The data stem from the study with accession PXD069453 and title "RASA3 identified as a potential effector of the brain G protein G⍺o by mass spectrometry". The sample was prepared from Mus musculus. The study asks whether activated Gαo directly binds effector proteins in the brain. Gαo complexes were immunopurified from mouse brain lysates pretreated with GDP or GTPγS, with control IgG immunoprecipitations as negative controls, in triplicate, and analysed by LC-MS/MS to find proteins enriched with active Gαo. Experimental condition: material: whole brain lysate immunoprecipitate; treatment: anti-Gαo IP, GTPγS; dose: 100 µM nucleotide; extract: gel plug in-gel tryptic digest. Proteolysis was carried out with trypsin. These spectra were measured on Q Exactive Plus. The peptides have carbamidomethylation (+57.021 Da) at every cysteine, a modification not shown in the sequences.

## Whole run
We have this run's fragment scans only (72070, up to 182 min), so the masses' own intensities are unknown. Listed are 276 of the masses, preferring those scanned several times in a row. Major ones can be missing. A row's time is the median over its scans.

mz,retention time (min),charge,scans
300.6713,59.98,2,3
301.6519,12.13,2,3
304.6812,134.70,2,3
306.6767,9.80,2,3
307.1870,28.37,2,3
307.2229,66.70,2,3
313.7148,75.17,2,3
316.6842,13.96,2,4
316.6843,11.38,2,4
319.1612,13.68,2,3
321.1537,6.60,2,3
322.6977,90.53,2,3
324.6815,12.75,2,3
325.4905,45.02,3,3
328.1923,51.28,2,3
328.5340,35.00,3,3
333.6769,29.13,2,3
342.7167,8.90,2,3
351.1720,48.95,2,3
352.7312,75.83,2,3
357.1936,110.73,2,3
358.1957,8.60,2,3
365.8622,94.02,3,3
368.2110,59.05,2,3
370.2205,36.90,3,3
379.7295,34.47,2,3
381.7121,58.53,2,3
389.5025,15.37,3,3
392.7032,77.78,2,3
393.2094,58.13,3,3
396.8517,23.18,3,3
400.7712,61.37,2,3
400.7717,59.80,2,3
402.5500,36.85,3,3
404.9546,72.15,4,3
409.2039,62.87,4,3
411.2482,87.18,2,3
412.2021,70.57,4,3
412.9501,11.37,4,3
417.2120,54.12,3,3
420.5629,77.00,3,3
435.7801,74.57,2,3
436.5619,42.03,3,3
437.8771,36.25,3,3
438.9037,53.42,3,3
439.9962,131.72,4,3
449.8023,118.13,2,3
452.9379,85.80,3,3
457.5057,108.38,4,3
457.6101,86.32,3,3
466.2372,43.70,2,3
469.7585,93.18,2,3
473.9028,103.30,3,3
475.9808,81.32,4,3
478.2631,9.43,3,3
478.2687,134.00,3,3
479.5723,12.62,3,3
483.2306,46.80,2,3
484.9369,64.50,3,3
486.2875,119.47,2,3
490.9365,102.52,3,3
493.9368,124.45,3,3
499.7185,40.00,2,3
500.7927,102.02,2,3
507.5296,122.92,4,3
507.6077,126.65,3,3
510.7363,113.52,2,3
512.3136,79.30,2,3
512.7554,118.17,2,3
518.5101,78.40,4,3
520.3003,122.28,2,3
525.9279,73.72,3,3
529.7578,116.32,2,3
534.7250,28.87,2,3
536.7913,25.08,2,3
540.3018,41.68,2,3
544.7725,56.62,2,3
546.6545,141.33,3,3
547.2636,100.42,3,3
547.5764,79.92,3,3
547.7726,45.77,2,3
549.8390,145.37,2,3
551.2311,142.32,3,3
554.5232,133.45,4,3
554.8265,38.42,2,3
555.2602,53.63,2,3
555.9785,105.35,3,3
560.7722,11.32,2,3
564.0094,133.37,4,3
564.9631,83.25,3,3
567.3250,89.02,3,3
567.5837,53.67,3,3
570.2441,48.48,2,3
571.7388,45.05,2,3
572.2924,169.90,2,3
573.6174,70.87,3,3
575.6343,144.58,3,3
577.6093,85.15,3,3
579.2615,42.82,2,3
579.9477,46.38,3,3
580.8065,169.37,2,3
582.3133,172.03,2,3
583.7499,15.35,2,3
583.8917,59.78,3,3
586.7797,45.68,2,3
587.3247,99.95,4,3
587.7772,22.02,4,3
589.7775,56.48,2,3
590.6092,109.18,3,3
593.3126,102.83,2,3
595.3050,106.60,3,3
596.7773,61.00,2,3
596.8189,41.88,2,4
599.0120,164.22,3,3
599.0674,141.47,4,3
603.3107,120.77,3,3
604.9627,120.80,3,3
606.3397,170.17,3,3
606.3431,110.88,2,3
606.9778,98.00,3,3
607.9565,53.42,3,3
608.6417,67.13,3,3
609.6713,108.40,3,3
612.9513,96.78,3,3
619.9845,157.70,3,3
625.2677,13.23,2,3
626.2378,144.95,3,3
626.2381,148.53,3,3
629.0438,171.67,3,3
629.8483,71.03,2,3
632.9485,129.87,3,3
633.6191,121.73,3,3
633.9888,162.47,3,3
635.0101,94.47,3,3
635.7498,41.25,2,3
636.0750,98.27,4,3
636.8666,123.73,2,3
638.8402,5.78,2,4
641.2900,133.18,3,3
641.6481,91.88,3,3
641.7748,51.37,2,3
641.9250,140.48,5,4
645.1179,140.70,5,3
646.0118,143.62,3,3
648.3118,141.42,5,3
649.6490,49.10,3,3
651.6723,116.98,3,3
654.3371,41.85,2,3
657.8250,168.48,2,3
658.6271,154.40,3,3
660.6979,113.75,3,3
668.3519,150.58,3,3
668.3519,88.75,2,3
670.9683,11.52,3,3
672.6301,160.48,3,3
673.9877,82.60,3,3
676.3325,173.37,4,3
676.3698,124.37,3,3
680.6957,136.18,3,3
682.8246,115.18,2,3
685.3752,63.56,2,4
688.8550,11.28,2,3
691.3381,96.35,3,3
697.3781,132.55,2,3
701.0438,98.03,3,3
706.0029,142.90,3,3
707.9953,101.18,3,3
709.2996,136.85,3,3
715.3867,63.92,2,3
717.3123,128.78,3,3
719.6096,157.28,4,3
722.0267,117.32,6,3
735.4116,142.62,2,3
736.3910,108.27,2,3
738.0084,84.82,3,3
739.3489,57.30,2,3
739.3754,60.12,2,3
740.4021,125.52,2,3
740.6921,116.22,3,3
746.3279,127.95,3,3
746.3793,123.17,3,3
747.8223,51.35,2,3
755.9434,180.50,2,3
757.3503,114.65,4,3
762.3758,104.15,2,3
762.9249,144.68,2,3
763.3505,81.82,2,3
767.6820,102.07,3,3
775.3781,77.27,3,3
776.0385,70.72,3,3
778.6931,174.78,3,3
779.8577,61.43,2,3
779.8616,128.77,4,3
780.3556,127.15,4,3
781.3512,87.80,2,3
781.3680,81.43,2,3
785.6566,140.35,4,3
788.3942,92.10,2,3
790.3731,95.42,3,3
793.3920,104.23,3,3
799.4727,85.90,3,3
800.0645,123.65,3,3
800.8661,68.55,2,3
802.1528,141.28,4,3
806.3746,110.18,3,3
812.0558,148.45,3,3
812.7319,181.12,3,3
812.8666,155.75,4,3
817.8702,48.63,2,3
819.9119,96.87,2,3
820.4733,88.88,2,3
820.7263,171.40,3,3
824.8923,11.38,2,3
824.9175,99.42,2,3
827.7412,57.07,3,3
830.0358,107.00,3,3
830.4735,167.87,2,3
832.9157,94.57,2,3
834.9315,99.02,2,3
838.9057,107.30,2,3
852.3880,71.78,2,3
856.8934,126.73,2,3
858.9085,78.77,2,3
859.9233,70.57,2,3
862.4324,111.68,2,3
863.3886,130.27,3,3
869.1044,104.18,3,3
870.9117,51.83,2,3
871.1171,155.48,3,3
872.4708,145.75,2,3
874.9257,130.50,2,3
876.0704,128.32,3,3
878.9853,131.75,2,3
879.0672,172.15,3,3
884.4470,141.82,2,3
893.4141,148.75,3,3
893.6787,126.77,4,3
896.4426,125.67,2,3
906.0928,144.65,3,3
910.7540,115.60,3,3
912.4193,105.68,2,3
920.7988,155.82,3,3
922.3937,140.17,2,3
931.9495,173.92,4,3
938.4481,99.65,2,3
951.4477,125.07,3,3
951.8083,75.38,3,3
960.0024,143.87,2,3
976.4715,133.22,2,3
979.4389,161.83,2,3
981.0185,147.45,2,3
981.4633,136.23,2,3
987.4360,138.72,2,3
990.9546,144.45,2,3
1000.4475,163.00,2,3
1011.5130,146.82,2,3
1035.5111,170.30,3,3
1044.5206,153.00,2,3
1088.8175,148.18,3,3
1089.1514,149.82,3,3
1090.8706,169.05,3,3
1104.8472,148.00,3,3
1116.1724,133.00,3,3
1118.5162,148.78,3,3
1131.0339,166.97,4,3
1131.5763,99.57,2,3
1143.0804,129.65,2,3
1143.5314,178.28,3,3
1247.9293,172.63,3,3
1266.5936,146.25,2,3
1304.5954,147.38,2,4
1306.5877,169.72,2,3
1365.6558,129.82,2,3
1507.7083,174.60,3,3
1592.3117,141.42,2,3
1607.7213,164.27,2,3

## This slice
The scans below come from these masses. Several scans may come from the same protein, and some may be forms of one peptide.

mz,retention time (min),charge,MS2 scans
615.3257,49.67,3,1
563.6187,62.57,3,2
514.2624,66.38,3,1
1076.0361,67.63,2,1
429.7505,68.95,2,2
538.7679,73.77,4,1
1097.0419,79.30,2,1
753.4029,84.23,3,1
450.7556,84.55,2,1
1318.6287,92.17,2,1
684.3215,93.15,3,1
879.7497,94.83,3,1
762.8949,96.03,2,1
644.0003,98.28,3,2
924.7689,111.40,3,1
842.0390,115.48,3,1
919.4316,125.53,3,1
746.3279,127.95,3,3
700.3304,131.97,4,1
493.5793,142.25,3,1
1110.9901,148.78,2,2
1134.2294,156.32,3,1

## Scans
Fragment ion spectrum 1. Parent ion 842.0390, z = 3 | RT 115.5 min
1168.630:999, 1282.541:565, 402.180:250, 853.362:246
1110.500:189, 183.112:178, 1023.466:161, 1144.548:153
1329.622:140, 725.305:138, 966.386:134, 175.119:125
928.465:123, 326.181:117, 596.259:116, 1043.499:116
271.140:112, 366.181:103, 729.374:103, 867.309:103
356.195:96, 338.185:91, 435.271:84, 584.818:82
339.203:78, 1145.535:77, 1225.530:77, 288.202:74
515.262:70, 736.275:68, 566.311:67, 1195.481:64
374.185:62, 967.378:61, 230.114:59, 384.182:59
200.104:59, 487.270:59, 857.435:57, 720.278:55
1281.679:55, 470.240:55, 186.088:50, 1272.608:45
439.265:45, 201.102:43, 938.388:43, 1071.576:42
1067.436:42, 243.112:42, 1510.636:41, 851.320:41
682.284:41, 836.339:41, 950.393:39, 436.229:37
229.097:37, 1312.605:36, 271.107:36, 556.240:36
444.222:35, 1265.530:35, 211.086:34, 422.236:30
Candidate peptides: {"MRDM[+15.9949]GEMVTQGQTDAQYMFLR": 0.40, "MRDMGEM[+15.9949]VTQGQTDAQYMFLR": 0.30, "M[+15.9949]RDMGEMVTQGQTDAQYMFLR": 0.25}
Too few site-determining ions to place the modification firmly.
Annotation for the first candidate: y(9) = 1144.548, y(11) = 1329.622, b(8) = 966.386, y(1) = 175.119, y(7) = 928.465, y(8) = 1043.499, y(5) = 729.374, b(7) = 867.309, y(3) = 435.271, y(2) = 288.202, b(6) = 736.275, y(4) = 566.311, b(10) = 1195.481, y(6) = 857.435, y(10) = 1272.608, a(8) = 938.388, b(9) = 1067.436, b(12)-NH3^2 = 682.284, y(11)-NH3 = 1312.605

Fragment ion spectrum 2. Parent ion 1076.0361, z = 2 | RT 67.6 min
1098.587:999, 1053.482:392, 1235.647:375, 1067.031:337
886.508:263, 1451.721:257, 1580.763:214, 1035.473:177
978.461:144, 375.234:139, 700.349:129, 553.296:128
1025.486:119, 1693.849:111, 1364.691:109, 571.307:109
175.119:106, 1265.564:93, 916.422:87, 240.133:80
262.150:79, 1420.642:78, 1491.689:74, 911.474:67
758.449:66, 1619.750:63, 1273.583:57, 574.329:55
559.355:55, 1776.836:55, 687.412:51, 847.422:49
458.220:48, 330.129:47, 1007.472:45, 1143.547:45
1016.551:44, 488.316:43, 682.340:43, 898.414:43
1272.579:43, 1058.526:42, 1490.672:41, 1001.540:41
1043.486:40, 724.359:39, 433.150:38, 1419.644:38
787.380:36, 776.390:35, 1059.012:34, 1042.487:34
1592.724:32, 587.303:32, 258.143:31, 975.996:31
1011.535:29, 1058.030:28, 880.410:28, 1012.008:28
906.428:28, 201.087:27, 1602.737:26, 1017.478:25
Candidate peptides: {"EAEKLESEHPDQAQAILSR": 0.99}
Annotation: y(10) = 1098.587, b(9) = 1053.482, y(11) = 1235.647, prec-H2O^2 = 1067.031, y(8) = 886.508, y(13) = 1451.721, y(14) = 1580.763, b(9)-H2O = 1035.473, y(3) = 375.234, b(6) = 700.349, b(5)-H2O = 553.296, a(9) = 1025.486, y(15) = 1693.849, y(12) = 1364.691, b(5) = 571.307, y(1) = 175.119, b(11) = 1265.564, b(8) = 916.422, internal EK-H2O = 240.133, y(2) = 262.150, y(16)^2 = 911.474, y(7) = 758.449, y(5) = 559.355, b(16) = 1776.836, y(6) = 687.412, y(15)^2 = 847.422, b(4) = 458.220, b(3) = 330.129, y(4) = 488.316, b(6)-H2O = 682.340, b(8)-H2O = 898.414, y(9) = 1001.540, b(7) = 787.380, b(14) = 1592.724, internal EK = 258.143, y(17)^2 = 975.996, b(16)-NH3^2 = 880.410, b(2) = 201.087

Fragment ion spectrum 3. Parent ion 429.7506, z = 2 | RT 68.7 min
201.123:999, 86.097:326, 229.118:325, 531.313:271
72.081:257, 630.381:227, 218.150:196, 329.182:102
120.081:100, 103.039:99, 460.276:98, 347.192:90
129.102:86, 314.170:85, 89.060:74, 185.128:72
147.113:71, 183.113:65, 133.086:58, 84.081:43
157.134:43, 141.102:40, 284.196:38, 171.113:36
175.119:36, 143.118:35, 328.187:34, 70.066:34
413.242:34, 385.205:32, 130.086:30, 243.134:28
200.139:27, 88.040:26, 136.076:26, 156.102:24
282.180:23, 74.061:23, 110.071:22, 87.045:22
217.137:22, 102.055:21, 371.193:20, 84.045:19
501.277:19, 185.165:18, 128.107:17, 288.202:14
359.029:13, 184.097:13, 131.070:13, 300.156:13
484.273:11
Candidate peptides: {"DLVAIEAK": 0.99}
Annotation: a(2) = 201.123, immonium L/I = 86.097, b(2) = 229.118, y(5) = 531.313, immonium V = 72.081, y(6) = 630.381, y(2) = 218.150, y(3)-H2O = 329.182, y(4) = 460.276, y(3) = 347.192, y(1)-H2O = 129.102, internal AIE = 314.170, internal AI = 185.128, y(1) = 147.113, immonium K-NH3 = 84.081, internal AI-CO = 157.134, internal LVA = 284.196, internal VA = 171.113, internal VA-CO = 143.118, b(3) = 328.187, internal VAIE = 413.242, internal AIEA = 385.205, y(1)-NH3 = 130.086, internal IE = 243.134, y(2)-H2O = 200.139, a(1) = 88.040, immonium E = 102.055, immonium E-H2O = 84.045

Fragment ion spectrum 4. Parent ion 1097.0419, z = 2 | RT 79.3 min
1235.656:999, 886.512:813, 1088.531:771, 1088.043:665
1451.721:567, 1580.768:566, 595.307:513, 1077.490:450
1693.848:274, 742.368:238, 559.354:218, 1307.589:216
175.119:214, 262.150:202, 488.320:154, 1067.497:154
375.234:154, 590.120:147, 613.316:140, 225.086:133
Against scan 2, the neutral mass is about 42.01 Da heavier. Recurring here: scan 2's y(3), y(4), y(5), y(8), y(11), y(13), y(14) and y(15). Moved by the same mass: that scan's b(5) to 613.316, b(6) to 742.368, b(11) to 1307.589.
Candidate peptides: {"[+42.0106]-EAEKLESEHPDQAQAILSR": 0.85}
Annotation: y(11) = 1235.656, y(8) = 886.512, prec-NH3^2 = 1088.531, prec-H2O^2 = 1088.043, y(13) = 1451.721, y(14) = 1580.768, b(5)-H2O = 595.307, b(9)-H2O = 1077.490, y(15) = 1693.848, b(6) = 742.368, y(5) = 559.354, b(11) = 1307.589, y(1) = 175.119, y(2) = 262.150, y(4) = 488.320, y(3) = 375.234, b(5) = 613.316, b(2)-H2O = 225.086

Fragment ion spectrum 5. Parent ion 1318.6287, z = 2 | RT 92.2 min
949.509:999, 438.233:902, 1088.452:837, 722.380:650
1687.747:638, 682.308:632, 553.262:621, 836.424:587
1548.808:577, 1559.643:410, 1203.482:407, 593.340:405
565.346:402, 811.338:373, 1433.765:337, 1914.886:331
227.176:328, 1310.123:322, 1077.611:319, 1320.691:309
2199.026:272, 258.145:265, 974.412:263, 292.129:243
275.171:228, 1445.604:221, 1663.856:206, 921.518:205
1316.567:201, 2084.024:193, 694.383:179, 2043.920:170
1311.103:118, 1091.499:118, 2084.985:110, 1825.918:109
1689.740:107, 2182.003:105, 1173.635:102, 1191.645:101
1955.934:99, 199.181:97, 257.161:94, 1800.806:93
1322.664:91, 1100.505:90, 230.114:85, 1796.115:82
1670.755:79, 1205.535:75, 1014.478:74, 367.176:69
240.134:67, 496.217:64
Candidate peptides: {"LLTQHENIKNEIDNYEEDYQK": 0.99}
Annotation: b(8) = 949.509, y(3) = 438.233, y(8) = 1088.452, b(6) = 722.380, y(13) = 1687.747, y(5) = 682.308, y(4) = 553.262, b(7) = 836.424, b(13) = 1548.808, y(12) = 1559.643, y(9) = 1203.482, b(5) = 593.340, a(5) = 565.346, y(6) = 811.338, b(12) = 1433.765, y(15) = 1914.886, b(2) = 227.176, prec-NH3^2 = 1310.123, b(9) = 1077.611, b(11) = 1320.691, b(18) = 2199.026, y(2)-NH3 = 258.145, y(7) = 974.412, internal YQ = 292.129, y(2) = 275.171, y(11) = 1445.604, a(8) = 921.518, y(10) = 1316.567, b(17) = 2084.024, y(16) = 2043.920, b(18)-NH3^2 = 1091.499, b(15) = 1825.918, b(18)-NH3 = 2182.003, b(10)-H2O = 1173.635, b(10) = 1191.645, a(2) = 199.181, y(2)-H2O = 257.161, y(14) = 1800.806, internal TQ = 230.114, y(19)^2 = 1205.535, internal TQHE = 496.217

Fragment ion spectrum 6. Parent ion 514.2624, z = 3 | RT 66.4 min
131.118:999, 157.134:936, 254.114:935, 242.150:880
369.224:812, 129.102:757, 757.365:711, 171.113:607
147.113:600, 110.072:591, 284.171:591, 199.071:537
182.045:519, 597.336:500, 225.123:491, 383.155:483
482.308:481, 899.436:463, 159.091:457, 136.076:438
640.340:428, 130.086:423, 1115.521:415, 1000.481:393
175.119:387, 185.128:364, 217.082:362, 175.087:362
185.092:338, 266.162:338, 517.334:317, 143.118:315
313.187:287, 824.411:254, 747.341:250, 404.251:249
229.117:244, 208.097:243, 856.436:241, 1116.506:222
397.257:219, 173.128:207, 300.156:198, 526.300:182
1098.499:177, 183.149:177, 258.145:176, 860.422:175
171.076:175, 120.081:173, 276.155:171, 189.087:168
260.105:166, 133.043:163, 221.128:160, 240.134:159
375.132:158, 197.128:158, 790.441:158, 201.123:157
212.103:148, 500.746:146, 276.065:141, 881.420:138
Candidate peptides: {"LQALDTGW[+15.9949]NELHK": 0.75}
Annotation: b(2) = 242.150, y(1)-H2O = 129.102, y(1) = 147.113, immonium H = 110.072, y(2) = 284.171, b(2)-NH3 = 225.123, y(7) = 899.436, immonium W = 159.091, y(5) = 640.340, y(1)-NH3 = 130.086, y(9) = 1115.521, y(8) = 1000.481, y(2)-H2O = 266.162, b(3) = 313.187, y(6)-H2O = 824.411, y(3) = 397.257, internal ALD = 300.156, y(4) = 526.300, y(8)^2 = 500.746, y(7)-H2O = 881.420

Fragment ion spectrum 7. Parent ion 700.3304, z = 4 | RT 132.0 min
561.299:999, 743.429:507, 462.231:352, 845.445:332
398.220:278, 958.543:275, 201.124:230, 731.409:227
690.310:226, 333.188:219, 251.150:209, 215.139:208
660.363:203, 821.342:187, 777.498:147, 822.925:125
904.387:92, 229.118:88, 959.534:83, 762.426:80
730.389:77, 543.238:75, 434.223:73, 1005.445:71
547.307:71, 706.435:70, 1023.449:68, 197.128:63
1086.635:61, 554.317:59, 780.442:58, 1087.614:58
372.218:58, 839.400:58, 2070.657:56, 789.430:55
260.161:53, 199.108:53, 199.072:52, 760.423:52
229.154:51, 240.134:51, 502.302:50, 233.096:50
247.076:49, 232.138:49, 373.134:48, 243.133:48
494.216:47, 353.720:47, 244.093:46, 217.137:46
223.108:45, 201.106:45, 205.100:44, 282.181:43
Candidate peptides: {"[+42.0106]-KQEDFMTTMDANEEKINAVVETGR": 0.65}
Annotation: y(5) = 561.299, y(4) = 462.231, y(8) = 845.445, y(9) = 958.543, internal VE-CO = 201.124, y(7) = 731.409, b(5) = 690.310, y(3) = 333.188, y(6) = 660.363, b(6) = 821.342, y(15)^2 = 822.925, b(7)-H2O = 904.387, internal VE = 229.118, b(4) = 543.238, b(8)-H2O = 1005.445, b(8) = 1023.449, y(10) = 1086.635, internal MT = 233.096, internal MD = 247.076, y(2) = 232.138, internal QED = 373.134, internal NE = 244.093, y(4)-NH3^2 = 223.108, internal MT-CO = 205.100

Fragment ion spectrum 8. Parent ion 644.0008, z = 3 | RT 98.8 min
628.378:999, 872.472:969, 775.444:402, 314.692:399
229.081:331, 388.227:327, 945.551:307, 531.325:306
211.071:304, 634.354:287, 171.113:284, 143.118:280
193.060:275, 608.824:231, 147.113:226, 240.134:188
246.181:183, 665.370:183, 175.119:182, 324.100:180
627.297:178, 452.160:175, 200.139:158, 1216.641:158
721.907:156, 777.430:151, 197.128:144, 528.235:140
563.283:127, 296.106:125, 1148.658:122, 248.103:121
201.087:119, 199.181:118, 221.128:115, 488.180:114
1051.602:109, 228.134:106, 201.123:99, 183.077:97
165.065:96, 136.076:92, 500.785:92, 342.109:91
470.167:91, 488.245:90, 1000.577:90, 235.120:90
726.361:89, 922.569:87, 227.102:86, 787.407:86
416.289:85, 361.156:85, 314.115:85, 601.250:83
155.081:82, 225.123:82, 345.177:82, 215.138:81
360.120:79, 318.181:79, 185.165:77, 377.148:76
Candidate peptides: {"[+42.0106]-EGMQLISEKPETEAVVK": 0.75}
Annotation: y(8) = 872.472, b(2) = 229.081, b(2)-H2O = 211.071, internal AV = 171.113, internal AV-CO = 143.118, y(11)^2 = 608.824, y(1) = 147.113, y(2) = 246.181, y(12)^2 = 665.370, internal PETEAV = 627.297, y(11) = 1216.641, y(13)^2 = 721.907, y(14)-NH3^2 = 777.430, a(2) = 201.087, b(4) = 488.180, internal IS = 201.123, y(9)^2 = 500.785, b(3)-H2O = 342.109, b(4)-H2O = 470.167, y(9) = 1000.577, internal PE = 227.102, y(4) = 416.289, internal SEK = 345.177, b(3) = 360.120

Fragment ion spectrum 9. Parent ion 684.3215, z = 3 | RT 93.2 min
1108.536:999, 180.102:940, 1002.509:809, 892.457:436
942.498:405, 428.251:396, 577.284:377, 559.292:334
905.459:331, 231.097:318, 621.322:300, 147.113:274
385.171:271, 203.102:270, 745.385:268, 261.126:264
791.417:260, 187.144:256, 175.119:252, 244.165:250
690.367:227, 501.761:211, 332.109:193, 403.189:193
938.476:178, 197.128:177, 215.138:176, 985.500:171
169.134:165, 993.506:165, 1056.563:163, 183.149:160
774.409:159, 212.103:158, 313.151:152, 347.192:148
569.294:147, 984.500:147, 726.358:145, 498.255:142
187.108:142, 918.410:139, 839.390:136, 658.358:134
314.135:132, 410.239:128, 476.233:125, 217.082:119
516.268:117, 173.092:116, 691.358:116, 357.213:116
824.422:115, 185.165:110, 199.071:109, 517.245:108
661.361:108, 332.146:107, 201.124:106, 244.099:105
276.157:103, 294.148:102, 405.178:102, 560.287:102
Candidate peptides: {"TQ[+0.9840]TAIASEDMPNTLTEAEK": 0.98}
Annotation: y(9) = 1002.509, y(5) = 577.284, y(8) = 905.459, b(2) = 231.097, y(1) = 147.113, b(4)-H2O = 385.171, a(2) = 203.102, y(7) = 791.417, y(6) = 690.367, y(9)^2 = 501.761, internal SED = 332.109, b(4) = 403.189, y(9)-H2O iso1 = 985.500, internal PNT = 313.151, y(3) = 347.192, b(6)-H2O = 569.294, y(9)-H2O = 984.500, b(5)-H2O = 498.255, b(9) = 918.410, b(3)-H2O = 314.135, y(4) = 476.233, b(5) = 516.268, internal TAIA = 357.213, b(3) = 332.146, y(2) = 276.157

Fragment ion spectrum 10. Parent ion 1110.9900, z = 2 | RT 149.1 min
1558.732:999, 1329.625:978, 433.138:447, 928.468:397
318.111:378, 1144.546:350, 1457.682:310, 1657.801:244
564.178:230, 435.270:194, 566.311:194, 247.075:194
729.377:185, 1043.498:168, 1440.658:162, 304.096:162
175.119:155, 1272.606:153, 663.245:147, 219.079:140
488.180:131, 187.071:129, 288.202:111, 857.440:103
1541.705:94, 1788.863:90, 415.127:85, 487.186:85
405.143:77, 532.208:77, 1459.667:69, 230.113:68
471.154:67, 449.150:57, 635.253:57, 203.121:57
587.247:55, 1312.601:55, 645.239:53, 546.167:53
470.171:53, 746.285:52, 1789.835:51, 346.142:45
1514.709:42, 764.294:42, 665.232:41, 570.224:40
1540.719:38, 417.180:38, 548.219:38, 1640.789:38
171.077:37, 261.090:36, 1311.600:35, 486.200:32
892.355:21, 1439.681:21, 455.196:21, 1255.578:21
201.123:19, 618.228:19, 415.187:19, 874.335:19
Candidate peptides: {"DMGEMVTQGQTDAQYMFLR": 0.99}
Annotation: y(13) = 1558.732, y(11) = 1329.625, b(4) = 433.138, y(7) = 928.468, internal MGE = 318.111, y(9) = 1144.546, y(12) = 1457.682, y(14) = 1657.801, b(5) = 564.178, y(3) = 435.270, y(4) = 566.311, b(2) = 247.075, y(5) = 729.377, y(8) = 1043.498, y(12)-NH3 = 1440.658, b(3) = 304.096, y(1) = 175.119, y(10) = 1272.606, b(6) = 663.245, a(2) = 219.079, internal GE = 187.071, y(2) = 288.202, y(6) = 857.440, y(13)-NH3 = 1541.705, b(4)-H2O = 415.127, a(4) = 405.143, internal TQ = 230.113, internal MGEM = 449.150, a(6) = 635.253, y(11)-NH3 = 1312.601, b(6)-H2O = 645.239, b(5)-H2O = 546.167, b(7)-H2O = 746.285, b(7) = 764.294, y(13)-H2O = 1540.719, internal GEMV = 417.180, internal EM = 261.090, b(8) = 892.355, y(12)-H2O = 1439.681, y(10)-NH3 = 1255.578, internal VT = 201.123, b(8)-H2O = 874.335

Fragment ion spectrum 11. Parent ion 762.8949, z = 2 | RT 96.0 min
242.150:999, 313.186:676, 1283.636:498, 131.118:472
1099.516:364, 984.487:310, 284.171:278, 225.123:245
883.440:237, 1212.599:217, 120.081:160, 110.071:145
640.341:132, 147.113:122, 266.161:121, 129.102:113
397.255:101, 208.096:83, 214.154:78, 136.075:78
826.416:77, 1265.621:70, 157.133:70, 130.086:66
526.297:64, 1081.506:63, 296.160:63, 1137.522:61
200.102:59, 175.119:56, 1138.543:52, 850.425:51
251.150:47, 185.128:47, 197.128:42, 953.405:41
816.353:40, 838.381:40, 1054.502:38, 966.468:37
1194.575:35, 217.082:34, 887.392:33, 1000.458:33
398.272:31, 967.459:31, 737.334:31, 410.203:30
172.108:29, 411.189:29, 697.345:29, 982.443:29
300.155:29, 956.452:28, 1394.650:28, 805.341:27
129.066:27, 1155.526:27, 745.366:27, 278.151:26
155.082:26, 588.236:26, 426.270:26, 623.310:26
Candidate peptides: {"LQALDTGWNELHK": 0.99}
Annotation: b(2) = 242.150, b(3) = 313.186, y(11) = 1283.636, y(9) = 1099.516, y(8) = 984.487, y(2) = 284.171, b(2)-NH3 = 225.123, y(7) = 883.440, y(10) = 1212.599, immonium H = 110.071, y(5) = 640.341, y(1) = 147.113, y(2)-H2O = 266.161, y(1)-H2O = 129.102, y(3) = 397.255, a(2) = 214.154, y(6) = 826.416, y(11)-H2O = 1265.621, internal AL-CO = 157.133, y(1)-NH3 = 130.086, y(4) = 526.297, y(9)-H2O = 1081.506, b(3)-NH3 = 296.160, internal QA = 200.102, internal LH = 251.150, internal AL = 185.128, y(8)-H2O = 966.468, internal DT = 217.082, a(4) = 398.272, y(8)-NH3 = 967.459, internal QA-CO = 172.108, y(12)-H2O^2 = 697.345, internal ALD = 300.155, b(4) = 426.270, y(5)-NH3 = 623.310

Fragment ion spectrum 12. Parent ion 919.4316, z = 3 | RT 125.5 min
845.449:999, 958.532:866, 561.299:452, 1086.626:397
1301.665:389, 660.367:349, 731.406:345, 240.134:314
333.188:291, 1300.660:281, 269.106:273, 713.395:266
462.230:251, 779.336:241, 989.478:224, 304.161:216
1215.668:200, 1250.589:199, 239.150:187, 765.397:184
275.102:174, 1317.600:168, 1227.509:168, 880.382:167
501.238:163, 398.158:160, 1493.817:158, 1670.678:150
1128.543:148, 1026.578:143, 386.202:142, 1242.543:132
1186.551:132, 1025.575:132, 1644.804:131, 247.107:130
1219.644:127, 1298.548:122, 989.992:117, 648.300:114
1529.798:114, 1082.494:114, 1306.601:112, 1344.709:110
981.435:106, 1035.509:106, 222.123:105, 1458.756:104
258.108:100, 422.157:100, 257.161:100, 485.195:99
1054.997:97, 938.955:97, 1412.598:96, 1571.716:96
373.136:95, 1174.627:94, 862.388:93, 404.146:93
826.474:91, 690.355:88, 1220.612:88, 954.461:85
Candidate peptides: {"KQEDFMTTMDANEEKINAVVETGR": 0.99}
Annotation: y(8) = 845.449, y(9) = 958.532, y(5) = 561.299, y(10) = 1086.626, y(6) = 660.367, y(7) = 731.406, b(2)-NH3 = 240.134, y(3) = 333.188, y(7)-H2O = 713.395, y(4) = 462.230, b(6) = 779.336, y(18)^2 = 989.478, y(11) = 1215.668, y(22)^2 = 1250.589, b(2)-H2O = 239.150, y(14)^2 = 765.397, b(10) = 1227.509, b(7) = 880.382, b(4) = 501.238, b(14) = 1670.678, y(20)^2 = 1128.543, b(3) = 386.202, y(15) = 1644.804, b(11) = 1298.548, b(5) = 648.300, y(14) = 1529.798, y(12) = 1344.709, b(8) = 981.435, y(13) = 1458.756, internal QE = 258.108, b(2) = 257.161, y(19)^2 = 1054.997, y(17)^2 = 938.955, b(12) = 1412.598, internal QED = 373.136, b(7)-H2O = 862.388

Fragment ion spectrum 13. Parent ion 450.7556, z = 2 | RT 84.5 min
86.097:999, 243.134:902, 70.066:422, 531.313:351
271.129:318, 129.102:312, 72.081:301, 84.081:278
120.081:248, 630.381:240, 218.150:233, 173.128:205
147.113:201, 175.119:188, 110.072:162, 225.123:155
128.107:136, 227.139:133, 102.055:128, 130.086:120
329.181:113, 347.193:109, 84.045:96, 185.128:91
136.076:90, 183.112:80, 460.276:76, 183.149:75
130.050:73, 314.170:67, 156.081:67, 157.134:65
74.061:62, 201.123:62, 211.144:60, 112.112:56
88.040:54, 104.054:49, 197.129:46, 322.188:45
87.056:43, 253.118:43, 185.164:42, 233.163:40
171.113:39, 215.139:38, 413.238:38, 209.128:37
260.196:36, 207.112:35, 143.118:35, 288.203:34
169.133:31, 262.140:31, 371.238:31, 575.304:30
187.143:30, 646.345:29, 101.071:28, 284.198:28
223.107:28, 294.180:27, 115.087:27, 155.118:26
Compared with scan 3, the neutral mass is about 42.01 Da heavier. The peaks in common include scan 3's y(1), y(2), y(3), y(4), y(5) and y(6). Shifted by that mass: scan 3's b(2) to 271.129.
Candidate peptides: {"[+42.0106]-DLVAIEAK": 0.80}
Annotation: immonium L/I = 86.097, a(2) = 243.134, y(5) = 531.313, b(2) = 271.129, y(1)-H2O = 129.102, immonium V = 72.081, immonium K-NH3 = 84.081, y(6) = 630.381, y(2) = 218.150, y(1) = 147.113, immonium E = 102.055, y(1)-NH3 = 130.086, y(3)-H2O = 329.181, y(3) = 347.193, immonium E-H2O = 84.045, internal AI = 185.128, y(4) = 460.276, a(1) = 130.050, internal AIE = 314.170, internal AI-CO = 157.134, y(2)-NH3 = 201.123, immonium D = 88.040, b(2)-H2O = 253.118, internal VA = 171.113, internal VAIE = 413.238, internal VA-CO = 143.118, internal LVA = 284.198

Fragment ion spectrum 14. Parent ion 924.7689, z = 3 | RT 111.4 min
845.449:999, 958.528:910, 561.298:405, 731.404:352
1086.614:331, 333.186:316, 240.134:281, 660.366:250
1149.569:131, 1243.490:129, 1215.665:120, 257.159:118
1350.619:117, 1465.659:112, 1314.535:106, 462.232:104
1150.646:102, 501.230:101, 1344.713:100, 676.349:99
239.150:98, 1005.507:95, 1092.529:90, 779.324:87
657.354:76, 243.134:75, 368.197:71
Relative to scan 12, this peptide measures about 16.01 Da heavier. Shared peaks include scan 12's y(5), y(6), y(7), y(8), y(9), y(10), y(11) and y(12). Shifted by that mass: that scan's b(11) to 1314.535.
Candidate peptides: {"KQEDFM[+15.9949]TTMDANEEKINAVVETGR": 0.50, "KQEDFMTTM[+15.9949]DANEEKINAVVETGR": 0.45}
Too few site-determining ions to place the modification firmly.
Annotation for the first candidate: y(8) = 845.449, y(9) = 958.528, y(5) = 561.298, y(7) = 731.404, y(10) = 1086.614, y(3) = 333.186, b(2)-NH3 = 240.134, y(6) = 660.366, b(10) = 1243.490, y(11) = 1215.665, b(2) = 257.159, b(11) = 1314.535, y(4) = 462.232, b(4) = 501.230, y(12) = 1344.713, b(2)-H2O = 239.150, b(13)^2 = 779.324, b(3)-H2O = 368.197

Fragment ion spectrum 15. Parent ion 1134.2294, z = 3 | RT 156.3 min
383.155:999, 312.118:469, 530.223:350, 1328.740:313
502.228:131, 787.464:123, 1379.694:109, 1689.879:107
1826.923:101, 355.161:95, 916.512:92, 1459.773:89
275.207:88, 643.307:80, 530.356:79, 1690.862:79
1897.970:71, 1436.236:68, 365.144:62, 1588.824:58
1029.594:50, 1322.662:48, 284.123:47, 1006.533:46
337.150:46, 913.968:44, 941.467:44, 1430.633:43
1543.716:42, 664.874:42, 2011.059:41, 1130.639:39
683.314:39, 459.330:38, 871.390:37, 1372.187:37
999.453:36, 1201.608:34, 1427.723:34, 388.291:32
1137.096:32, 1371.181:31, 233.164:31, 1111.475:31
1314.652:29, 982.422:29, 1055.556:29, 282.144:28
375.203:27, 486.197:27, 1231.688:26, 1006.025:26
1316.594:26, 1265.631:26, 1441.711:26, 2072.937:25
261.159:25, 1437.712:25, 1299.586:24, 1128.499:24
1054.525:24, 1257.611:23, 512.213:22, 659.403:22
Candidate peptides: {"[-17.0265]-QAEAFLNNQEYVLAHTEMPTTLEGAEAAIKK": 0.99}
Annotation: b(4) = 383.155, b(3) = 312.118, b(5) = 530.223, y(13) = 1328.740, a(5) = 502.228, y(8) = 787.464, y(25)^2 = 1379.694, y(16) = 1689.879, y(17) = 1826.923, a(4) = 355.161, y(9) = 916.512, y(14) = 1459.773, y(2) = 275.207, b(6) = 643.307, y(5) = 530.356, y(18) = 1897.970, y(26)^2 = 1436.236, b(4)-H2O = 365.144, y(15) = 1588.824, y(10) = 1029.594, y(24)^2 = 1322.662, a(3) = 284.123, y(19)^2 iso1 = 1006.533, y(17)^2 = 913.968, y(13)^2 = 664.874, y(19) = 2011.059, y(11) = 1130.639, y(4) = 459.330, b(8) = 871.390, b(9) = 999.453, y(22)^2 = 1201.608, y(26)-NH3^2 = 1427.723, y(3) = 388.291, y(21)^2 = 1137.096, y(25)-NH3^2 = 1371.181, internal FL-CO = 233.164, b(10)-NH3 = 1111.475, b(9)-NH3 = 982.422, y(20)^2 = 1055.556, internal FLN = 375.203, internal NNQE = 486.197, y(12) = 1231.688, y(19)^2 = 1006.025, y(23)^2 = 1265.631, b(18) = 2072.937, internal FL = 261.159, b(10) = 1128.499, b(5)-H2O = 512.213, y(6) = 659.403

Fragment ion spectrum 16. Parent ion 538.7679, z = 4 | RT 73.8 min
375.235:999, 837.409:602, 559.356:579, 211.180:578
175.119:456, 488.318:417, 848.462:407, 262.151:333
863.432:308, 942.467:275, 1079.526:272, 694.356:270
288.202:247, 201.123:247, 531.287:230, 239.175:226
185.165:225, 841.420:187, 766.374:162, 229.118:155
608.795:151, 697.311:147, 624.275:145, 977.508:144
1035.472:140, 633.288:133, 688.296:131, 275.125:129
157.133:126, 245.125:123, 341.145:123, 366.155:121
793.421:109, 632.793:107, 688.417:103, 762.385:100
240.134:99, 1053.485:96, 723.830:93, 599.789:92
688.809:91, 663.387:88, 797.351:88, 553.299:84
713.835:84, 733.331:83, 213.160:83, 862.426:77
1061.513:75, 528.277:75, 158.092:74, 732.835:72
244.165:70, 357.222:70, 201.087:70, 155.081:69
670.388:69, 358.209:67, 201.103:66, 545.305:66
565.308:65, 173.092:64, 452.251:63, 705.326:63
Compared with scan 2, the neutral mass is about 0.98 Da heavier. Shared peaks include that scan's b(2), b(9), y(1), y(2), y(3), y(4) and y(5).
Candidate peptides: {"EAEKLESEHPDQAQ[+0.9840]AILSR": 0.75, "EAEKLESEHPDQ[+0.9840]AQAILSR": 0.15, "EAEKLESEHPDQAQAILSR with an M+1 precursor": 0.05}
Annotation for the first candidate: y(3) = 375.235, y(5) = 559.356, y(1) = 175.119, y(4) = 488.318, y(2) = 262.151, b(12)^2 = 697.311, b(11)-H2O^2 = 624.275, b(9)-H2O = 1035.472, b(11)^2 = 633.288, y(2)-NH3 = 245.125, internal PDQ = 341.145, b(9) = 1053.485, b(13)-H2O^2 = 723.830, b(14)^2 = 797.351, b(5)-H2O = 553.299, b(13)^2 iso1 = 733.331, y(1)-NH3 = 158.092, b(13)^2 = 732.835, y(3)-H2O = 357.222, b(2) = 201.087, y(6)-H2O = 670.388, y(3)-NH3 = 358.209, a(2) = 173.092

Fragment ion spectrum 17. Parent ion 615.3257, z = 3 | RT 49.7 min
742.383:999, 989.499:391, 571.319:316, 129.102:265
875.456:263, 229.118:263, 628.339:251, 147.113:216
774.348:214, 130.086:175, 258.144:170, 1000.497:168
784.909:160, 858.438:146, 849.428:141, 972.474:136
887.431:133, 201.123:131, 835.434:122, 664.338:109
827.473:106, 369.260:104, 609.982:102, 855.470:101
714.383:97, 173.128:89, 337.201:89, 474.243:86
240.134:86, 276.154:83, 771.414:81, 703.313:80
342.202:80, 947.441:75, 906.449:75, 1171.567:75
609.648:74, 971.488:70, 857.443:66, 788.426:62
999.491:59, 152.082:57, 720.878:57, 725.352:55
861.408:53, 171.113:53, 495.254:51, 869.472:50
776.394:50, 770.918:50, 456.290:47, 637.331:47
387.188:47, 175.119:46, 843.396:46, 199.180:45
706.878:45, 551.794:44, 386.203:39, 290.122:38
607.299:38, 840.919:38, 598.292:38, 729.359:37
Candidate peptides: {"RLVSDGNINSDRIQEK": 0.99}
Annotation: b(7) = 742.383, y(8) = 989.499, b(5) = 571.319, y(1)-H2O = 129.102, y(7) = 875.456, b(6) = 628.339, y(1) = 147.113, y(1)-NH3 = 130.086, y(2)-H2O = 258.144, b(14)^2 = 784.909, y(7)-NH3 = 858.438, b(15)^2 = 849.428, y(8)-NH3 = 972.474, y(15)-H2O^2 = 835.434, b(12)^2 = 664.338, a(8) = 827.473, b(3) = 369.260, prec-NH3^3 iso1 = 609.982, b(8) = 855.470, a(7) = 714.383, y(5)^2 = 337.201, y(2) = 276.154, b(11) = 1171.567, prec-NH3^3 = 609.648, y(8)-H2O = 971.488, y(7)-H2O = 857.443, y(6) = 788.426, b(13)^2 = 720.878, b(7)-NH3 = 725.352, y(8)^2 = 495.254, b(14)-NH3^2 = 776.394, b(4) = 456.290, y(11)^2 = 637.331, y(3)-NH3 = 387.188, y(9)^2 = 551.794, y(3)-H2O = 386.203, b(15)-NH3^2 = 840.919

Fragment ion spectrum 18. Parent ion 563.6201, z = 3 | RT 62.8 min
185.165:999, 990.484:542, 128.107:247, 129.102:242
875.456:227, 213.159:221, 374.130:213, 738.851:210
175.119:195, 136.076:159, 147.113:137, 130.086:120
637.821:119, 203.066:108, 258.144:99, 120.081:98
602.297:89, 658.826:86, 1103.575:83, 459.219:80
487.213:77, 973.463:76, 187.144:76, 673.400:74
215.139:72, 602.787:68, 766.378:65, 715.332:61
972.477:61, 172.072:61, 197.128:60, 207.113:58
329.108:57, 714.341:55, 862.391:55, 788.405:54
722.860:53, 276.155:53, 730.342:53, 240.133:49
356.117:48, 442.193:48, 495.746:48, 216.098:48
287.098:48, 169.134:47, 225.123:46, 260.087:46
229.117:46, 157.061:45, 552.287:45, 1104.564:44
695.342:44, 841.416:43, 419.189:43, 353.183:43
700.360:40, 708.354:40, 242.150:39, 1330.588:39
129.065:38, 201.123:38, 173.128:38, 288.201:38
Compared with scan 17, the neutral mass is about 155.12 Da lighter. Recurring here: that scan's y(1), y(2) and y(7).
Candidate peptides: {"LVSDGNIN[+0.9840]SDRIQEK": 0.99}
Annotation: a(2) = 185.165, y(8) = 990.484, y(1)-H2O = 129.102, y(7) = 875.456, b(2) = 213.159, internal SDGN = 374.130, y(13)^2 = 738.851, y(1) = 147.113, y(1)-NH3 = 130.086, y(11)^2 = 637.821, internal SD = 203.066, y(2)-H2O = 258.144, y(9) = 1103.575, y(8)-NH3 = 973.463, y(5) = 673.400, y(8)-H2O = 972.477, internal GN = 172.072, y(2) = 276.155, y(13)-NH3^2 = 730.342, y(8)^2 = 495.746, internal DGN = 287.098, internal SDG = 260.087, internal IN[+0.9840] = 229.117, y(9)^2 = 552.287, internal IQ = 242.150, internal IN[+0.9840]-CO = 201.123

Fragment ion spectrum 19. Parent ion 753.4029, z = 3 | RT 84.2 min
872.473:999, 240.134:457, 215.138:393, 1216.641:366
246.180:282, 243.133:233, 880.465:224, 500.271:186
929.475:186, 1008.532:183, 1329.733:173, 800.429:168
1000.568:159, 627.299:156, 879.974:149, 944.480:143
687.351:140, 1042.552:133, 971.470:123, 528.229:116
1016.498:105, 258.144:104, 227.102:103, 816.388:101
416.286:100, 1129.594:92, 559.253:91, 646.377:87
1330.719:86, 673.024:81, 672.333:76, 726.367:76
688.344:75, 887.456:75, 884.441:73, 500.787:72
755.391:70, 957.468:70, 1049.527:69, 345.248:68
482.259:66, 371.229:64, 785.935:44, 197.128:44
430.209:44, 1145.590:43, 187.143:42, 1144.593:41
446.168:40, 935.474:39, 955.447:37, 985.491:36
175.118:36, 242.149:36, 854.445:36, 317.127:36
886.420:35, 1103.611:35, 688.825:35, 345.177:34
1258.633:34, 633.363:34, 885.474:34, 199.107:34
Candidate peptides: {"IEKEGMQLISEKPETEAVVK": 0.99}
Annotation: y(8) = 872.473, internal EK-H2O = 240.134, a(2) = 215.138, y(11) = 1216.641, y(2) = 246.180, b(2) = 243.133, b(4) = 500.271, b(8) = 929.475, y(18)^2 = 1008.532, y(12) = 1329.733, y(9) = 1000.568, internal PETEAV = 627.299, y(16)^2 = 879.974, y(17)^2 = 944.480, b(9) = 1042.552, internal PETEA = 528.229, internal EK = 258.144, internal PE = 227.102, b(7) = 816.388, y(4) = 416.286, b(10) = 1129.594, y(6) = 646.377, b(6) = 688.344, y(9)^2 = 500.787, b(17)^2 = 957.468, y(3) = 345.248, b(4)-H2O = 482.259, b(3) = 371.229, y(14)^2 = 785.935, internal GMQL = 430.209, internal EGMQ = 446.168, y(17)-H2O^2 = 935.474, internal QL = 242.149, internal GMQ = 317.127, internal SEK = 345.177, b(11) = 1258.633, internal PE-CO = 199.107

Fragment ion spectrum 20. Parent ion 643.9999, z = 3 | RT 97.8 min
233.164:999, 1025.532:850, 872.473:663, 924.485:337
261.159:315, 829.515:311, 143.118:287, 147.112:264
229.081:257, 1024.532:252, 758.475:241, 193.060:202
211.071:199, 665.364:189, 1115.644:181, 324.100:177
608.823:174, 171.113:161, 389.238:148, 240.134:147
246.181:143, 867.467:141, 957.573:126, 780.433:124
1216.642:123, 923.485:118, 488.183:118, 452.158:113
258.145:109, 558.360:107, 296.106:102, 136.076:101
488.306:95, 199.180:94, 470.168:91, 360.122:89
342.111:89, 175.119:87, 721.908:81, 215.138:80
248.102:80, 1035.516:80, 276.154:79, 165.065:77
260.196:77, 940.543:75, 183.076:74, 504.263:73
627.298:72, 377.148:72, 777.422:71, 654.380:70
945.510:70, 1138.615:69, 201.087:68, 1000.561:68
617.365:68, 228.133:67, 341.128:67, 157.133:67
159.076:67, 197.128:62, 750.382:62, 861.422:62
Against scan 19, this peptide measures about 328.21 Da lighter. The peaks in common include that scan's y(2), y(8), y(9) and y(11). Shifted by that mass: scan 19's b(7) to 488.183 (b(4) here).
Candidate peptides: {"[+42.0106]-EGMQLISEKPETEAVVK": 0.75}
Annotation: y(8) = 872.473, y(1) = 147.112, b(2) = 229.081, b(2)-H2O = 211.071, y(12)^2 = 665.364, y(11)^2 = 608.823, y(2) = 246.181, y(11) = 1216.642, b(4) = 488.183, b(4)-H2O = 470.168, b(3) = 360.122, b(3)-H2O = 342.111, y(13)^2 = 721.908, internal PETEAV = 627.298, y(14)-NH3^2 = 777.422, a(2) = 201.087, y(9) = 1000.561

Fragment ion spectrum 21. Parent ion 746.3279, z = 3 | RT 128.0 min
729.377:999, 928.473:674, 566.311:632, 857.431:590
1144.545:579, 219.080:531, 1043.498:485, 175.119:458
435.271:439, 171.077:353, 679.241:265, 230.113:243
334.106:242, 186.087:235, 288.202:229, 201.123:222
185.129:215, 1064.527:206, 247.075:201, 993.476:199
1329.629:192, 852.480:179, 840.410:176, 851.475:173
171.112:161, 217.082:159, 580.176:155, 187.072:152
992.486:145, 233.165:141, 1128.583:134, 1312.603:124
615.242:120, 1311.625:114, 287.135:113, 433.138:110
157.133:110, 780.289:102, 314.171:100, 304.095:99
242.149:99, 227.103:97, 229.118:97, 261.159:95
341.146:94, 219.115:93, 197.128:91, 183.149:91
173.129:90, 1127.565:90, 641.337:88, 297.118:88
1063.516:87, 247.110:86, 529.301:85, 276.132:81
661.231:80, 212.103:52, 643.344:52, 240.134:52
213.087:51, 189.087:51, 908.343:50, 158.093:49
Relative to scan 10, this peptide measures about 16.00 Da heavier. The peaks in common include scan 10's y(3), y(4), y(5), y(6), y(7), y(8), y(9) and y(11). Moved by the same mass: scan 10's b(5) to 580.176, b(6) to 679.241, b(7) to 780.289, b(8) to 908.343.
Candidate peptides: {"DMGEM[+15.9949]VTQGQTDAQYMFLR": 0.99}
Annotation: y(5) = 729.377, y(7) = 928.473, y(4) = 566.311, y(6) = 857.431, y(9) = 1144.545, a(2) = 219.080, y(8) = 1043.498, y(1) = 175.119, y(3) = 435.271, b(6) = 679.241, internal TQ = 230.113, internal GEM[+15.9949] = 334.106, internal QG = 186.087, y(2) = 288.202, internal VT = 201.123, b(2) = 247.075, y(11) = 1329.629, y(6)-NH3 = 840.410, internal TD = 217.082, b(5) = 580.176, internal GE = 187.072, internal FL-CO = 233.165, y(11)-NH3 = 1312.603, b(6)-CH4SO = 615.242, y(11)-H2O = 1311.625, internal TQG = 287.135, b(4) = 433.138, b(7) = 780.289, b(3) = 304.095, internal FL = 261.159, internal M[+15.9949]V-CO = 219.115, internal VT-CO = 173.129, internal M[+15.9949]V = 247.110, b(6)-H2O = 661.231, internal TQ-H2O = 212.103, internal TD-CO = 189.087, b(8) = 908.343, y(1)-NH3 = 158.093

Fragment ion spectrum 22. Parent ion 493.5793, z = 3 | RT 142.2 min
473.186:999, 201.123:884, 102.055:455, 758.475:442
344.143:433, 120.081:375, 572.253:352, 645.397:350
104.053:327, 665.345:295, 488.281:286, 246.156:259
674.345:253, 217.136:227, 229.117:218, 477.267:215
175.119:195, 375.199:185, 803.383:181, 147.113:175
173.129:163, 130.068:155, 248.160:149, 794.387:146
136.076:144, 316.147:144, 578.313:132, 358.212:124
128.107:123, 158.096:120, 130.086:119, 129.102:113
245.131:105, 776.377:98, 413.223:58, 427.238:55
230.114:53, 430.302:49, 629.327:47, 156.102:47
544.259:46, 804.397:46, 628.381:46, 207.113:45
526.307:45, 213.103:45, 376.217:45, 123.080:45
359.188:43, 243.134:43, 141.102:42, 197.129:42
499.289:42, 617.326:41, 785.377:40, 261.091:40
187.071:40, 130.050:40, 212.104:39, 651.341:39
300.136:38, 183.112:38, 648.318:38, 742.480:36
Candidate peptides: {"[+26.0157]-MWEVLESTTQTK": 0.85}
Annotation: b(3) = 473.186, immonium E = 102.055, b(2) = 344.143, b(4) = 572.253, immonium M = 104.053, y(6) = 665.345, y(4) = 477.267, y(1) = 147.113, a(1) = 130.068, y(2) = 248.160, y(7) = 794.387, a(2) = 316.147, y(5) = 578.313, y(3)-H2O = 358.212, y(1)-NH3 = 130.086, y(1)-H2O = 129.102, y(7)-H2O = 776.377, a(4) = 544.259, y(3) = 376.217, y(3)-NH3 = 359.188, y(6)-NH3 = 648.318

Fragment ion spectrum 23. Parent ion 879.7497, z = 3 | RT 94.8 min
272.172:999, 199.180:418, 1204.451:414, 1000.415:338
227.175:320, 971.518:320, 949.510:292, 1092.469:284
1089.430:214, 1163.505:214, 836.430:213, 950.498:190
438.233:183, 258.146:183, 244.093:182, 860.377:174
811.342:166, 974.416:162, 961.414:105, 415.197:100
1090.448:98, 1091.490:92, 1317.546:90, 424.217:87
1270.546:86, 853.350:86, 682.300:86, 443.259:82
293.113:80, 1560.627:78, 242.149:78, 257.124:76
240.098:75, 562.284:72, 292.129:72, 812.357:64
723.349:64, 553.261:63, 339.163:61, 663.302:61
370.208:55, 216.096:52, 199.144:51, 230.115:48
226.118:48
Compared with scan 5, this peptide measures about 0.98 Da heavier. Shared peaks include that scan's b(2), b(7), b(8), y(3), y(4), y(5), y(6) and y(7). Shifted by that mass: that scan's y(8) to 1089.430, y(9) to 1204.451, y(10) to 1317.546, y(12) to 1560.627.
Candidate peptides: {"LLTQHENIKNEIDN[+0.9840]YEEDYQK": 0.99}
Annotation: a(2) = 199.180, y(9) = 1204.451, b(2) = 227.175, b(8) = 949.510, y(8) = 1089.430, b(7) = 836.430, y(3) = 438.233, y(2)-NH3 = 258.146, internal EN = 244.093, y(6) = 811.342, y(7) = 974.416, y(17)^2 = 1091.490, y(10) = 1317.546, y(5) = 682.300, internal YE = 293.113, y(12) = 1560.627, internal YQ = 292.129, y(4) = 553.261, internal EN-CO = 216.096, internal TQ = 230.115

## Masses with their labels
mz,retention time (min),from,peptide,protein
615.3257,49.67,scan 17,RLVSDGNINSDRIQEK,Sptbn1
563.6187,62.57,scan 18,LVSDGNIN[+0.9840]SDRIQEK,Sptbn1
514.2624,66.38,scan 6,LQALDTGW[+15.9949]NELHK (uncertain),"Sptbn1, if the peptide is right"
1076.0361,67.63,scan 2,EAEKLESEHPDQAQAILSR,Sptbn1
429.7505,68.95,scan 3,DLVAIEAK,Sptbn1
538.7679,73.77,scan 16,EAEKLESEHPDQAQ[+0.9840]AILSR (modification uncertain),Sptbn1
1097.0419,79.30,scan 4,[+42.0106]-EAEKLESEHPDQAQAILSR,Sptbn1
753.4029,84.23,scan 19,IEKEGMQLISEKPETEAVVK,Sptbn1
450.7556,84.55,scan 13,[+42.0106]-DLVAIEAK (uncertain),"Sptbn1, if the peptide is right"
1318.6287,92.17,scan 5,LLTQHENIKNEIDNYEEDYQK,Sptbn1
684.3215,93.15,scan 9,TQ[+0.9840]TAIASEDMPNTLTEAEK,Sptbn1
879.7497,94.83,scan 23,LLTQHENIKNEIDN[+0.9840]YEEDYQK,Sptbn1
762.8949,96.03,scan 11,LQALDTGWNELHK,Sptbn1
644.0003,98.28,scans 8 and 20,[+42.0106]-EGMQLISEKPETEAVVK (uncertain),"Sptbn1, if the peptide is right"
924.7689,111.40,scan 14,KQEDFM[+15.9949]TTMDANEEKINAVVETGR (site uncertain),Sptbn1
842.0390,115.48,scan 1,MRDM[+15.9949]GEMVTQGQTDAQYMFLR (site uncertain),Sptbn1
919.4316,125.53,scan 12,KQEDFMTTMDANEEKINAVVETGR,Sptbn1
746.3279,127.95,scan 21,DMGEM[+15.9949]VTQGQTDAQYMFLR,Sptbn1
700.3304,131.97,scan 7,[+42.0106]-KQEDFMTTMDANEEKINAVVETGR (uncertain),"Sptbn1, if the peptide is right"
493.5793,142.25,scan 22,[+26.0157]-MWEVLESTTQTK,Sptbn1
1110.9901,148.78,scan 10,DMGEMVTQGQTDAQYMFLR,Sptbn1
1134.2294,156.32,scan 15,[-17.0265]-QAEAFLNNQEYVLAHTEMPTTLEGAEAAIKK,Sptbn1

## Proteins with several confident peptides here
- Scans 1, 2, 3, 4, 5, 9, 10, 11, 12, 14, 15, 16, 17, 18, 19, 21, 22 and 23: 13 peptides of Spectrin beta chain, non-erythrocytic 1 (Sptbn1, Q62261). These scans cover residues 1004-1011, 1018-1036, 1081-1141, 1144-1156, 1180-1249, 1333-1352 and 1361-1372 of its 2363 residues. Scans 6, 7, 8, 13 and 20 may belong here too.